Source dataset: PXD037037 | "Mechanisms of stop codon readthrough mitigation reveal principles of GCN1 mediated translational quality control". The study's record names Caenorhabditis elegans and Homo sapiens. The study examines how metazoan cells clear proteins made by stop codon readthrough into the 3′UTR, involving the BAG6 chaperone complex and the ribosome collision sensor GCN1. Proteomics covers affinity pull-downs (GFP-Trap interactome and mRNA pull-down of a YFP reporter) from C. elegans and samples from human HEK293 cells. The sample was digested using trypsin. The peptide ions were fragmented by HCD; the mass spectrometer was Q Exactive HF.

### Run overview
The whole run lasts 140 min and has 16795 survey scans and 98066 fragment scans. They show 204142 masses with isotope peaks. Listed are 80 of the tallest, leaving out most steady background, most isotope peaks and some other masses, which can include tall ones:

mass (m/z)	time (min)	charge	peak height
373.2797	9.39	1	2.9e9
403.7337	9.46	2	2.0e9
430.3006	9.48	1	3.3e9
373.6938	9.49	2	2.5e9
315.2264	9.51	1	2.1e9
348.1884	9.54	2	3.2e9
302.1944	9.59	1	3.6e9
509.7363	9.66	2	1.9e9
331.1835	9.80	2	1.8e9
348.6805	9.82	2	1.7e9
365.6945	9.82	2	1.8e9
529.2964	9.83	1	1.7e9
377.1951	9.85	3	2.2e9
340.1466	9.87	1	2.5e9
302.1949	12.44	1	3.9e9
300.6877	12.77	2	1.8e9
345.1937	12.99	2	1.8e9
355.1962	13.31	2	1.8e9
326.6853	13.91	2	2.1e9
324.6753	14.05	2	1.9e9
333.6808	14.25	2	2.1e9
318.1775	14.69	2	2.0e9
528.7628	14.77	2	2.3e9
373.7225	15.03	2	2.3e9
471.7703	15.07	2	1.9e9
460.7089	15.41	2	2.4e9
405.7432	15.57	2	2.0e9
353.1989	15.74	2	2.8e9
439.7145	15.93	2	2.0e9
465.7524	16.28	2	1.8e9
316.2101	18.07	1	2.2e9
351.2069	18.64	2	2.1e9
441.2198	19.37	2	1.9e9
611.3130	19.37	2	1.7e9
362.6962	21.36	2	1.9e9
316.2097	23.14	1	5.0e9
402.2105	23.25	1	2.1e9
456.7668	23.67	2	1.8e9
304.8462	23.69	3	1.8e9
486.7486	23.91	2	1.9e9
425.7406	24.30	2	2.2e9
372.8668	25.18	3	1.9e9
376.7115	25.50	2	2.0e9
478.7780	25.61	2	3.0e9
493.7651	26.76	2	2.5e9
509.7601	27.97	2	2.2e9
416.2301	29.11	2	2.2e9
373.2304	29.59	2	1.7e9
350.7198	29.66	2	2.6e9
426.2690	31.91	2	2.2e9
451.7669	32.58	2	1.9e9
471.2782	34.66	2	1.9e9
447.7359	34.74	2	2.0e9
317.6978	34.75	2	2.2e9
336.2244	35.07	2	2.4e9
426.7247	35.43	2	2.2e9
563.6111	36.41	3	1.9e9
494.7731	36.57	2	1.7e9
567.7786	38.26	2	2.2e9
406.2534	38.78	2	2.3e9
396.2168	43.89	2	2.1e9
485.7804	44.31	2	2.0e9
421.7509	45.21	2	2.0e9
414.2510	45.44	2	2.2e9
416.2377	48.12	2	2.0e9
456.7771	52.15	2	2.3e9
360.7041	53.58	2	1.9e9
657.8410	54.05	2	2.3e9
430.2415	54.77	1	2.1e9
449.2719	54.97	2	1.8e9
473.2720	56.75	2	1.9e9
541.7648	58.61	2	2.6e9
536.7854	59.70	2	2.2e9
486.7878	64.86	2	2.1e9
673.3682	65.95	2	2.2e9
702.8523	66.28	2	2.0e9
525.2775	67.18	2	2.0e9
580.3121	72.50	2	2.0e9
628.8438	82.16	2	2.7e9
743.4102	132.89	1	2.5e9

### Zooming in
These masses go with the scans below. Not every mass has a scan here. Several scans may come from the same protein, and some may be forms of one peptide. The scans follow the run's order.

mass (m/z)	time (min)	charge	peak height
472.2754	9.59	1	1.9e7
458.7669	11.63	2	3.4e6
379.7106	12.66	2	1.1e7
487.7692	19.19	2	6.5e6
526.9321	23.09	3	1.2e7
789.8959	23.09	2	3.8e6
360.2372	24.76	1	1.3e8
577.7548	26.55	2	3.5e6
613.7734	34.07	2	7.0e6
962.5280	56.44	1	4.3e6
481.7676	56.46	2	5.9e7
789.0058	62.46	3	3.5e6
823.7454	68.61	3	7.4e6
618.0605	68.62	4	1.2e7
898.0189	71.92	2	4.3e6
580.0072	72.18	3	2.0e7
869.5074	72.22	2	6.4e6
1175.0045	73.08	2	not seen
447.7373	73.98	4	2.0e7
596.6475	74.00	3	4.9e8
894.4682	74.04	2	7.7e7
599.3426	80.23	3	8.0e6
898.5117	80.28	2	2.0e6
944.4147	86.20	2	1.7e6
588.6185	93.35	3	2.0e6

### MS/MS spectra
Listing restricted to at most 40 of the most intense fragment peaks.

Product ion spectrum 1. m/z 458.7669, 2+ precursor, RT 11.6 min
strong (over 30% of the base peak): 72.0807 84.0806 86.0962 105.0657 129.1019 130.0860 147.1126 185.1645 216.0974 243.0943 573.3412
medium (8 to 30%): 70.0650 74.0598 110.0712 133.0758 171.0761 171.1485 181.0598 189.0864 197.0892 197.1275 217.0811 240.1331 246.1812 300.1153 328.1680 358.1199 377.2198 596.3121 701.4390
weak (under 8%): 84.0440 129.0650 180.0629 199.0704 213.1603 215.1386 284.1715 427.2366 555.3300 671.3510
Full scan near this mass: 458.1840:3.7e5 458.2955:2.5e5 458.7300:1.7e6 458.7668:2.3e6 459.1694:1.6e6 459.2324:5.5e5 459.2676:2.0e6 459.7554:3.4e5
Peak identities: 147.1126 -> y1 | 246.1812 -> y2 | 377.2198 -> y3 | 573.3412 -> y5 | 701.4390 -> y6 | 216.0974 -> b2 | 671.3510 -> b6 | 129.1019 -> y1-H2O | 130.0860 -> y1-NH3 | 199.0704 -> b2-NH3 | 328.1680 -> internal PVM | 427.2366 -> internal PVMV | 70.0650 -> imm. P | 72.0807 -> imm. V | 84.0440 -> imm. Q-NH3 | 84.0806 -> imm. K-NH3
Proposed sequence: SQKPVMVK (confidence 99%)

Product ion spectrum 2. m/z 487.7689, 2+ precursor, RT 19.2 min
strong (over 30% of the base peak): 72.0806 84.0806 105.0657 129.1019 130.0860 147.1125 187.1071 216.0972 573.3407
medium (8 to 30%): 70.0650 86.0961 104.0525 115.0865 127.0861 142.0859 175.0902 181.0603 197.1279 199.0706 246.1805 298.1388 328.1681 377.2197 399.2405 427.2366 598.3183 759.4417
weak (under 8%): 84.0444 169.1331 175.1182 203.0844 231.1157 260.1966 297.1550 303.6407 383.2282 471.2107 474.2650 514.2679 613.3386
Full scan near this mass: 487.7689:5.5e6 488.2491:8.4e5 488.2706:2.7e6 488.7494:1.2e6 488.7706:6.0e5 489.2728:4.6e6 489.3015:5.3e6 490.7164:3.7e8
Compared with scan 1, the neutral mass is about 58.00 Da heavier. Recurring here: that scan's b2, y1, y2, y3 and y5. Moved by the same mass: scan 1's y6 to 759.4417.
Peak identities: 147.1125 -> y1 | 246.1805 -> y2 | 377.2197 -> y3 | 573.3407 -> y5 | 759.4417 -> y6 | 216.0972 -> b2 | 598.3183 -> b5 | 129.1019 -> y1-H2O | 130.0860 -> y1-NH3 | 199.0706 -> b2-NH3 | 328.1681 -> internal PVM | 383.2282 -> internal K(+58.01)PV | 427.2366 -> internal PVMV | 514.2679 -> internal K(+58.01)PVM | 70.0650 -> imm. P | 72.0806 -> imm. V | 84.0444 -> imm. Q-NH3 | 84.0806 -> imm. K-NH3 | 104.0525 -> imm. M
Proposed sequence: SQK(+58.01)PVMVK (confidence 75%) / anything else (confidence 25%)

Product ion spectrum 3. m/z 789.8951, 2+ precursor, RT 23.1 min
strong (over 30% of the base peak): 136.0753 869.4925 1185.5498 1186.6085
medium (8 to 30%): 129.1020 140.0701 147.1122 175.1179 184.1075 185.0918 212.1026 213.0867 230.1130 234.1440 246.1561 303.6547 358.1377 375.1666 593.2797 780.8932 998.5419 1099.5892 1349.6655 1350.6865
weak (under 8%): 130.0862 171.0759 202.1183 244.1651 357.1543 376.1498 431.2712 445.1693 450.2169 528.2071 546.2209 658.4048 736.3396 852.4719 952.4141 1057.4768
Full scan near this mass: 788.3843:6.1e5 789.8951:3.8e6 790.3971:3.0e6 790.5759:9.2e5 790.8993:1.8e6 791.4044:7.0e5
Peak identities: 175.1179 -> y1 | 246.1561 -> y2 | 431.2712 -> y3 | 658.4048 -> y5 | 869.4925 -> y7 | 998.5419 -> y8 | 1099.5892 -> y9 | 1186.6085 -> y10 | 1349.6655 -> y11 | 230.1130 -> b2 | 852.4719 -> y7-NH3 | 212.1026 -> b2-H2O | 213.0867 -> b2-NH3 | 375.1666 -> b3-H2O | 376.1498 -> b3-NH3 | 202.1183 -> a2 | 780.8932 -> p-H2O²⁺ | 136.0753 -> imm. Y
Proposed sequence: QTYSTEPNNLK(+57.02)AR (confidence 90%)

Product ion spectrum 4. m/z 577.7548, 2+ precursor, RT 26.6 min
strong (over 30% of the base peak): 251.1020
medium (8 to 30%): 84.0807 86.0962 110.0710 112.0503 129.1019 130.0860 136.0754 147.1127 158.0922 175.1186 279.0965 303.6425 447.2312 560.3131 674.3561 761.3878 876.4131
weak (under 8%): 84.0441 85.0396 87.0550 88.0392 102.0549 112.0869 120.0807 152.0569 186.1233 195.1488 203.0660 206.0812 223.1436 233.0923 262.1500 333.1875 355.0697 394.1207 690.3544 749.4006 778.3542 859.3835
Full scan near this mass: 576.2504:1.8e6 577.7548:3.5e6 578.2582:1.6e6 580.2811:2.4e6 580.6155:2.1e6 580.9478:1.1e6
Peak identities: 175.1186 -> y1 | 262.1500 -> y2 | 333.1875 -> y3 | 447.2312 -> y4 | 560.3131 -> y5 | 674.3561 -> y6 | 761.3878 -> y7 | 876.4131 -> y8 | 279.0965 -> b2 | 394.1207 -> b3 | 158.0922 -> y1-NH3 | 859.3835 -> y8-NH3 | 88.0392 -> a1 | 251.1020 -> a2 | 203.0660 -> internal DS | 86.0962 -> imm. L/I | 87.0550 -> imm. N | 112.0869 -> imm. R-NH3 | 136.0754 -> imm. Y
Proposed sequence: DYDSNLNASR (confidence 99%)

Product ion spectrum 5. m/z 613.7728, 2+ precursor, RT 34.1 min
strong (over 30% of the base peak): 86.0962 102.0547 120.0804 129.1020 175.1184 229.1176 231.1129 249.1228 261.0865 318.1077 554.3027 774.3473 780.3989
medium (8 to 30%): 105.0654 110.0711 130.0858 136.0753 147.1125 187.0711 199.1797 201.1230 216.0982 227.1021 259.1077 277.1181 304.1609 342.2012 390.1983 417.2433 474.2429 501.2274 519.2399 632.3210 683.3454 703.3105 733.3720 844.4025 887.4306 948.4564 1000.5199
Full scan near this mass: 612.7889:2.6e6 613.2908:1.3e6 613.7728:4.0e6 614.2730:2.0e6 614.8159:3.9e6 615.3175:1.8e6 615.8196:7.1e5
Peak identities: 175.1184 -> y1 | 304.1609 -> y2 | 417.2433 -> y3 | 554.3027 -> y4 | 683.3454 -> y5 | 780.3989 -> y6 | 261.0865 -> b2 | 318.1077 -> b3 | 948.4564 -> y8-H2O | 187.0711 -> internal GE | 227.1021 -> internal EP | 86.0962 -> imm. L/I | 102.0547 -> imm. E | 110.0711 -> imm. H | 136.0753 -> imm. Y
Proposed sequence: YN(-17.03)GEPEHIER (confidence 70%) / anything else (confidence 30%)

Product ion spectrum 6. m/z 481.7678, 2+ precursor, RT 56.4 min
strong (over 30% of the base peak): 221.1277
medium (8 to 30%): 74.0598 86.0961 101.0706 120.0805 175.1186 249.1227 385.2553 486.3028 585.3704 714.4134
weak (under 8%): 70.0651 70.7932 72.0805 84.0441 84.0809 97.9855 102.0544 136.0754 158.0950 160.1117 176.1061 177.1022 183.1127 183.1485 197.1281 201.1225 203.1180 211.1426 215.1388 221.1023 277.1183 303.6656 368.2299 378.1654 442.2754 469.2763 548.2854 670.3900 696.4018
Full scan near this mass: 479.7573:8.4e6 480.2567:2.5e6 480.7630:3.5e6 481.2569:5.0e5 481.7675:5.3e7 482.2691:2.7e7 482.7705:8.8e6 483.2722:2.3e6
Peak identities: 175.1186 -> y1 | 385.2553 -> y3 | 486.3028 -> y4 | 585.3704 -> y5 | 714.4134 -> y6 | 249.1227 -> b2 | 378.1654 -> b3 | 368.2299 -> y3-NH3 | 469.2763 -> y4-NH3 | 696.4018 -> y6-H2O | 74.0598 -> a1 | 221.1277 -> a2 | 183.1127 -> internal VT-H2O | 183.1485 -> internal PI-CO | 201.1225 -> internal VT | 211.1426 -> internal PI | 277.1183 -> internal FE | 70.0651 -> imm. P | 72.0805 -> imm. V | 84.0441 -> imm. E-H2O | 86.0961 -> imm. L/I | 102.0544 -> imm. E | 120.0805 -> imm. F
Proposed sequence: TFEVTPIR (confidence 99%)

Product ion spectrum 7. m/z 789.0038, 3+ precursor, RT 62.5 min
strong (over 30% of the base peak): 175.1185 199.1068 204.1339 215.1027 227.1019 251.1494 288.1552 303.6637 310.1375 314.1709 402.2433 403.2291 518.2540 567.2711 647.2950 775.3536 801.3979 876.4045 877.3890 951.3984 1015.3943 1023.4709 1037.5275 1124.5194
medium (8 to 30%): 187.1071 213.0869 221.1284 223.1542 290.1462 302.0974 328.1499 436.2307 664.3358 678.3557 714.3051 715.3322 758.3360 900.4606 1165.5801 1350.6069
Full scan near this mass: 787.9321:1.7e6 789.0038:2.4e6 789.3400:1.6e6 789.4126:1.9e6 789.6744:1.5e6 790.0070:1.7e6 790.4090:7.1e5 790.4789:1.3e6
Peak identities: 175.1185 -> y1 | 290.1462 -> y2 | 403.2291 -> y3 | 518.2540 -> y4 | 647.2950 -> y5 | 775.3536 -> y6 | 876.4045 -> y7 | 1023.4709 -> y8 | 1124.5194 -> y9 | 1350.6069 -> y11 | 251.1494 -> b2 | 436.2307 -> b4 | 567.2711 -> b5 | 714.3051 -> b6 | 1015.3943 -> b9 | 758.3360 -> y6-NH3 | 951.3984 -> b9-CH4SO | 223.1542 -> a2 | 199.1068 -> internal PE-CO | 213.0869 -> internal DP | 227.1019 -> internal PE | 302.0974 -> internal GED | 310.1375 -> internal PET-H2O | 328.1499 -> internal PET
Proposed sequence: HLANMM(+15.99)GEDPETFTQEDIDR (confidence 95%) / HLANM(+15.99)MGEDPETFTQEDIDR (confidence 5%)
The peaks do not settle the modification site.
Likely also present: DVVVQHVHFDGLGR [z=2] - 215.1027 -> b2 | 314.1709 -> b3 | 402.2433 -> y4 | 664.3358 -> y6 | 678.3557 -> b6 | 801.3979 -> y7 | 900.4606 -> y8 | 1037.5275 -> y9 | 1165.5801 -> y10

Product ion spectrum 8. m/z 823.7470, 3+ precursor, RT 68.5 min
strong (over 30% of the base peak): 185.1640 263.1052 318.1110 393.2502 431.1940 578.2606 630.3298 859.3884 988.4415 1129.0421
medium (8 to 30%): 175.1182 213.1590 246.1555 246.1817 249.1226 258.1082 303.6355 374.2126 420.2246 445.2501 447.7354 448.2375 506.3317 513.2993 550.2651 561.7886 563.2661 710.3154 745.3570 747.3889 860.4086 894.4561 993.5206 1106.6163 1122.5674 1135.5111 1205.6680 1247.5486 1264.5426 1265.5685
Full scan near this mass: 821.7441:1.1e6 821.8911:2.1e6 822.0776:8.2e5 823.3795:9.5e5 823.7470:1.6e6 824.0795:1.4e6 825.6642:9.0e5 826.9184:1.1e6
Peak identities: 175.1182 -> y1 | 246.1555 -> y2 | 374.2126 -> y4 | 445.2501 -> y5 | 630.3298 -> y7 | 745.3570 -> y8 | 988.4415 -> y10 | 1135.5111 -> y11 | 1264.5426 -> y12 | 1129.0421 -> y21²⁺ | 213.1590 -> b2 | 1106.6163 -> b10 | 1205.6680 -> b11 | 185.1640 -> a2 | 448.2375 -> internal PGRH | 563.2661 -> internal PGRHD
Proposed sequence: LVPGRHDIAFVEFENDGQAGAAR (confidence 99%)

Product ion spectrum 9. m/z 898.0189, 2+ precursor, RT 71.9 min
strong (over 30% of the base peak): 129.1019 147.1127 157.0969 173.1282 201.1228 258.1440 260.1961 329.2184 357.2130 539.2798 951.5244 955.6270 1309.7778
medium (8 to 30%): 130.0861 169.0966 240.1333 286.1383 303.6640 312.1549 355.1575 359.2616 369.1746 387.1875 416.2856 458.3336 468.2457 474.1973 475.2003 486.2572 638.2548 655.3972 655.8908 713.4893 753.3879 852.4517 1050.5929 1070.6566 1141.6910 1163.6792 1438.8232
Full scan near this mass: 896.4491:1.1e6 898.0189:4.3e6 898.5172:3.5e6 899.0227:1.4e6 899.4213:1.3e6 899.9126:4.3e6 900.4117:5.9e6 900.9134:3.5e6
Peak identities: 147.1127 -> y1 | 260.1961 -> y2 | 359.2616 -> y3 | 458.3336 -> y4 | 713.4893 -> y7 | 955.6270 -> y9 | 1070.6566 -> y10 | 1141.6910 -> y11 | 1309.7778 -> y13 | 655.3972 -> y13²⁺ | 1438.8232 -> y14 | 201.1228 -> b2 | 258.1440 -> b3 | 357.2130 -> b4 | 486.2572 -> b5 | 129.1019 -> y1-H2O | 130.0861 -> y1-NH3 | 240.1333 -> b3-H2O | 468.2457 -> b5-H2O | 173.1282 -> a2 | 329.2184 -> a4 | 157.0969 -> internal VG | 169.0966 -> internal PA | 286.1383 -> internal GVE | 355.1575 -> internal PAAD | 369.1746 -> internal EPAA
Proposed sequence: TVGVEPAADGK(+57.02)GVVVVIK (confidence 70%) / anything else (confidence 30%)

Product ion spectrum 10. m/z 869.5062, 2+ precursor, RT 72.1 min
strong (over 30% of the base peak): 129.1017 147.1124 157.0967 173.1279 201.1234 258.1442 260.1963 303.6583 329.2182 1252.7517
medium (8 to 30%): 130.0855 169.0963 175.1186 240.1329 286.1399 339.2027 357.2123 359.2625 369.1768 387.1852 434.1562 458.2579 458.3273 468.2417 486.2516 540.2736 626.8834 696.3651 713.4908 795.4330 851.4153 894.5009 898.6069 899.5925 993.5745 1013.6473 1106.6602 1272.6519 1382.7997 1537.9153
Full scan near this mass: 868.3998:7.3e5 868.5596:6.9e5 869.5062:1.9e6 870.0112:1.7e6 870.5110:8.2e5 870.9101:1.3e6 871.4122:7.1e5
Peak identities: 147.1124 -> y1 | 260.1963 -> y2 | 359.2625 -> y3 | 458.3273 -> y4 | 713.4908 -> y7 | 898.6069 -> y9 | 1252.7517 -> y13 | 626.8834 -> y13²⁺ | 201.1234 -> b2 | 258.1442 -> b3 | 357.2123 -> b4 | 486.2516 -> b5 | 129.1017 -> y1-H2O | 130.0855 -> y1-NH3 | 240.1329 -> b3-H2O | 339.2027 -> b4-H2O | 468.2417 -> b5-H2O | 173.1279 -> a2 | 329.2182 -> a4 | 458.2579 -> a5 | 157.0967 -> internal VG | 169.0963 -> internal PA | 286.1399 -> internal GVE | 369.1768 -> internal EPAA | 540.2736 -> internal PAADGK
Proposed sequence: TVGVEPAADGKGVVVVIK (confidence 99%)

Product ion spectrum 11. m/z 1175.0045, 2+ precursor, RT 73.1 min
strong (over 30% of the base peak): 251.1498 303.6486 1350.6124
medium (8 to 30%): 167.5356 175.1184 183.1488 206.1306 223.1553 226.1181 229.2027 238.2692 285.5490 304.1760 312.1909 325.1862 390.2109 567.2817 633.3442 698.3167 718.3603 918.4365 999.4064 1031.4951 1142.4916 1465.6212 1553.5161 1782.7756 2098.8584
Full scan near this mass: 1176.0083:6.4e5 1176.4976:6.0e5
Relative to scan 7, the neutral mass is about 16.00 Da lighter. Shared peaks include that scan's b2, b5, y1 and y11. Shifted by that mass: that scan's b6 to 698.3167, b9 to 999.4064.
Peak identities: 175.1184 -> y1 | 1350.6124 -> y11 | 1465.6212 -> y12 | 1782.7756 -> y15 | 2098.8584 -> y18 | 251.1498 -> b2 | 567.2817 -> b5 | 698.3167 -> b6 | 999.4064 -> b9 | 304.1760 -> b3-H2O | 223.1553 -> a2
Proposed sequence: HLANMMGEDPETFTQEDIDR (confidence 90%)

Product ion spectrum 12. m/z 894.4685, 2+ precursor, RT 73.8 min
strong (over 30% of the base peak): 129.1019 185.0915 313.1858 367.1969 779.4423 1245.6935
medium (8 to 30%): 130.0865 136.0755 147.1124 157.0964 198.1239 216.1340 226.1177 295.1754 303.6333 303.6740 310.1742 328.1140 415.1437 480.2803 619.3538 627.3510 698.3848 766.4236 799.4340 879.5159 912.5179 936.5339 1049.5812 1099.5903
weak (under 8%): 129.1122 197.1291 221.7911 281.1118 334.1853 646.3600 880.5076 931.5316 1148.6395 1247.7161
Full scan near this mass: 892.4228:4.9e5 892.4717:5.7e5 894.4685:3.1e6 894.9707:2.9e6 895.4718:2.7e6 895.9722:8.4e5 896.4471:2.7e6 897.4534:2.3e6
Peak identities: 147.1124 -> y1 | 310.1742 -> y2 | 367.1969 -> y3 | 480.2803 -> y4 | 627.3510 -> y5 | 698.3848 -> y6 | 799.4340 -> y7 | 912.5179 -> y8 | 1049.5812 -> y9 | 1148.6395 -> y10 | 1245.6935 -> y11 | 779.4423 -> y14²⁺ | 328.1140 -> b3 | 415.1437 -> b4 | 129.1019 -> y1-H2O | 130.0865 -> y1-NH3 | 157.0964 -> internal PS-CO | 185.0915 -> internal PS | 197.1291 -> internal PV | 198.1239 -> internal SK-H2O | 216.1340 -> internal SK | 295.1754 -> internal PSK-H2O | 313.1858 -> internal PSK | 334.1853 -> internal PVH | 619.3538 -> internal PVHLTA | 136.0755 -> imm. Y
Proposed sequence: DDPSKPVHLTAFLGYK (confidence 99%)

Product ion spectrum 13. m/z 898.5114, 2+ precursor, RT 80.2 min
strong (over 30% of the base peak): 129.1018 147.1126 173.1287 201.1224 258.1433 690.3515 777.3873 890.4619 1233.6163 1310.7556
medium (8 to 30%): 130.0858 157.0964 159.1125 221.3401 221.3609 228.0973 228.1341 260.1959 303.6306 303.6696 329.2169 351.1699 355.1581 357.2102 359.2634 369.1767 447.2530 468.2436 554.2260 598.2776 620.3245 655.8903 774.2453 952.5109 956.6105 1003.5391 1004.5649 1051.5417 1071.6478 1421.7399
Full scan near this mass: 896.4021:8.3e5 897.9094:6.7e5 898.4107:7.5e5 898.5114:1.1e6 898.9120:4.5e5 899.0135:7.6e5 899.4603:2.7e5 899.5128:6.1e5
Compared with scan 10, the neutral mass is about 58.01 Da heavier. Shared peaks include scan 10's b2, b3, b4, y1, y2 and y3. Shifted by that mass, divided by the ion's charge: that scan's y9 to 956.6105, y13 to 1310.7556, y13²⁺ to 655.8903.
Peak identities: 147.1126 -> y1 | 260.1959 -> y2 | 359.2634 -> y3 | 956.6105 -> y9 | 1071.6478 -> y10 | 1310.7556 -> y13 | 655.8903 -> y13²⁺ | 201.1224 -> b2 | 258.1433 -> b3 | 357.2102 -> b4 | 129.1018 -> y1-H2O | 130.0858 -> y1-NH3 | 468.2436 -> b5-H2O | 173.1287 -> a2 | 329.2169 -> a4 | 355.1581 -> internal PAAD | 369.1767 -> internal EPAA | 598.2776 -> internal PAADGK(+58.01)
Proposed sequence: TVGVEPAADGK(+58.01)GVVVVIK (confidence 65%) / anything else (confidence 35%)

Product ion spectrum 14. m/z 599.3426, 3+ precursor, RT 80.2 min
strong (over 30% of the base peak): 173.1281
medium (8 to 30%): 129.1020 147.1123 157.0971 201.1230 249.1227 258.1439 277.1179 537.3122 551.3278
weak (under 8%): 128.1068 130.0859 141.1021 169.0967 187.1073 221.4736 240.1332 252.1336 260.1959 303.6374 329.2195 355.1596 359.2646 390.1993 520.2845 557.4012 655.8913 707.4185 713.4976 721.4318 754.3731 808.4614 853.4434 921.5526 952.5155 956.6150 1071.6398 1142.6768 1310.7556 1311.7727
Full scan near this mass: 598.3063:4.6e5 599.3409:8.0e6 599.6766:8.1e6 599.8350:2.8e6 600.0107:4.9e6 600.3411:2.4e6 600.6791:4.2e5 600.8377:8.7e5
Compared with scan 10, the neutral mass is about 58.01 Da heavier. Shared peaks include scan 10's b2, b3, y1, y2, y3 and y7. Shifted by that mass, divided by the ion's charge: that scan's y9 to 956.6150, y13 to 1310.7556, y13²⁺ to 655.8913.
Peak identities: 147.1123 -> y1 | 260.1959 -> y2 | 359.2646 -> y3 | 557.4012 -> y5 | 713.4976 -> y7 | 956.6150 -> y9 | 1071.6398 -> y10 | 1142.6768 -> y11 | 1310.7556 -> y13 | 655.8913 -> y13²⁺ | 201.1230 -> b2 | 258.1439 -> b3 | 129.1020 -> y1-H2O | 130.0859 -> y1-NH3 | 240.1332 -> b3-H2O | 173.1281 -> a2 | 141.1021 -> internal PA-CO | 157.0971 -> internal VG | 169.0967 -> internal PA | 355.1596 -> internal PAAD
Proposed sequence: TVGVEPAADGK(+58.01)GVVVVIK (confidence 75%) / anything else (confidence 25%)

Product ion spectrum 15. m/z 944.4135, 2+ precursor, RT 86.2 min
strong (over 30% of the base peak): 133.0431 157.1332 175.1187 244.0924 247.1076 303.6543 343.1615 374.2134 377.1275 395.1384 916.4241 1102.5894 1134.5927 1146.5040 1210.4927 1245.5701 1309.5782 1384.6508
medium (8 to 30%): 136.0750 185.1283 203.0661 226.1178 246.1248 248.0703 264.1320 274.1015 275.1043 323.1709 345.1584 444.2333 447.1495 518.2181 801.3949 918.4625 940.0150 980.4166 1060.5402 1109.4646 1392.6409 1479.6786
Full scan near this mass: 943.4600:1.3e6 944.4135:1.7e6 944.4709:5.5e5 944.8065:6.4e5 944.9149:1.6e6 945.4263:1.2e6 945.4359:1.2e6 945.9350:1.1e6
Peak identities: 175.1187 -> y1 | 980.4166 -> y7 | 1109.4646 -> y8 | 1210.4927 -> y9 | 1309.5782 -> y10 | 185.1283 -> b2 | 345.1584 -> b3 | 444.2333 -> y3-CH4SO | 1146.5040 -> y9-CH4SO | 1245.5701 -> y10-CH4SO | 1392.6409 -> y11-CH4SO | 1479.6786 -> y12-CH4SO | 157.1332 -> a2 | 377.1275 -> internal C(+57.02)SF-H2O | 395.1384 -> internal C(+57.02)SF | 133.0431 -> imm. C(cam)
Proposed sequence: ALC(+57.02)SFVTEDEVEWM(+15.99)R (confidence 99%)

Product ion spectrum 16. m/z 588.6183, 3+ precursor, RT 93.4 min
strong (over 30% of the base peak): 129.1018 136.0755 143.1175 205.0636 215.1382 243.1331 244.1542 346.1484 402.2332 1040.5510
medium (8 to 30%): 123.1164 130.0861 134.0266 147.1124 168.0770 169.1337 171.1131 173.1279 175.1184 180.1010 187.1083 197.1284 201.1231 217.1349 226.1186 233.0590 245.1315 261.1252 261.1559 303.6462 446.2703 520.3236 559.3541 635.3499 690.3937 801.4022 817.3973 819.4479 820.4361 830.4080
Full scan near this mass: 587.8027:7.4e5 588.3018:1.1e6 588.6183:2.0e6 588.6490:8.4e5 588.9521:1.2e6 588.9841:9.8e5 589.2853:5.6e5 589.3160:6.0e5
Peak identities: -
Proposed sequence: unidentified

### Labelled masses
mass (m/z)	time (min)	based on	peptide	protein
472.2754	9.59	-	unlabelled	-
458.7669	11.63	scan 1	SQKPVMVK	RPL28
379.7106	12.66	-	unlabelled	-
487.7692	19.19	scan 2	SQK(+58.01)PVMVK (uncertain)	RPL28, if the peptide is right
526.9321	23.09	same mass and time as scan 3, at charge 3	QTYSTEPNNLK(+57.02)AR	RPL28
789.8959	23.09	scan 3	QTYSTEPNNLK(+57.02)AR	RPL28
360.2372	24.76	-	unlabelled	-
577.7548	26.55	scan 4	DYDSNLNASR	ITPR3
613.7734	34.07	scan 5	YN(-17.03)GEPEHIER (uncertain)	LBR, if the peptide is right
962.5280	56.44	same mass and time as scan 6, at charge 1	TFEVTPIR	LBR
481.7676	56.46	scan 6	TFEVTPIR	LBR
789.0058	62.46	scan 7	HLANMM(+15.99)GEDPETFTQEDIDR (site uncertain)	MRPS9
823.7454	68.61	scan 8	LVPGRHDIAFVEFENDGQAGAAR	SNRPB2
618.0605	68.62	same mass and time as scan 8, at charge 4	LVPGRHDIAFVEFENDGQAGAAR	SNRPB2
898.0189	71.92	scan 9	TVGVEPAADGK(+57.02)GVVVVIK (uncertain)	RPL28, if the peptide is right
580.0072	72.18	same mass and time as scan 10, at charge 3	TVGVEPAADGKGVVVVIK	RPL28
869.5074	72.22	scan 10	TVGVEPAADGKGVVVVIK	RPL28
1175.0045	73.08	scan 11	HLANMMGEDPETFTQEDIDR	MRPS9
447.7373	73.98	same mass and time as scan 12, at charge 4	DDPSKPVHLTAFLGYK	RPL3
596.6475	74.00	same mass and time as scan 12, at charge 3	DDPSKPVHLTAFLGYK	RPL3
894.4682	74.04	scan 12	DDPSKPVHLTAFLGYK	RPL3
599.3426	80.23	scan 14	TVGVEPAADGK(+58.01)GVVVVIK (uncertain)	RPL28, if the peptide is right
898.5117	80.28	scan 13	TVGVEPAADGK(+58.01)GVVVVIK (uncertain)	RPL28, if the peptide is right
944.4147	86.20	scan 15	ALC(+57.02)SFVTEDEVEWM(+15.99)R	MRPS9
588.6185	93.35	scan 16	unlabelled	-

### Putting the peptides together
- Scans 1, 3 and 10: 3 peptides of Large ribosomal subunit protein eL28 (RPL28, P46779, Homo sapiens). These scans cover residues 23-35, 48-65 and 120-127 of its 137 residues. Scans 2, 9, 13 and 14 may belong here too.
- Scans 7, 11 and 15: 2 peptides of Small ribosomal subunit protein uS9m (MRPS9, P82933, Homo sapiens). These scans cover residues 87-106 and 351-365 of its 396 residues.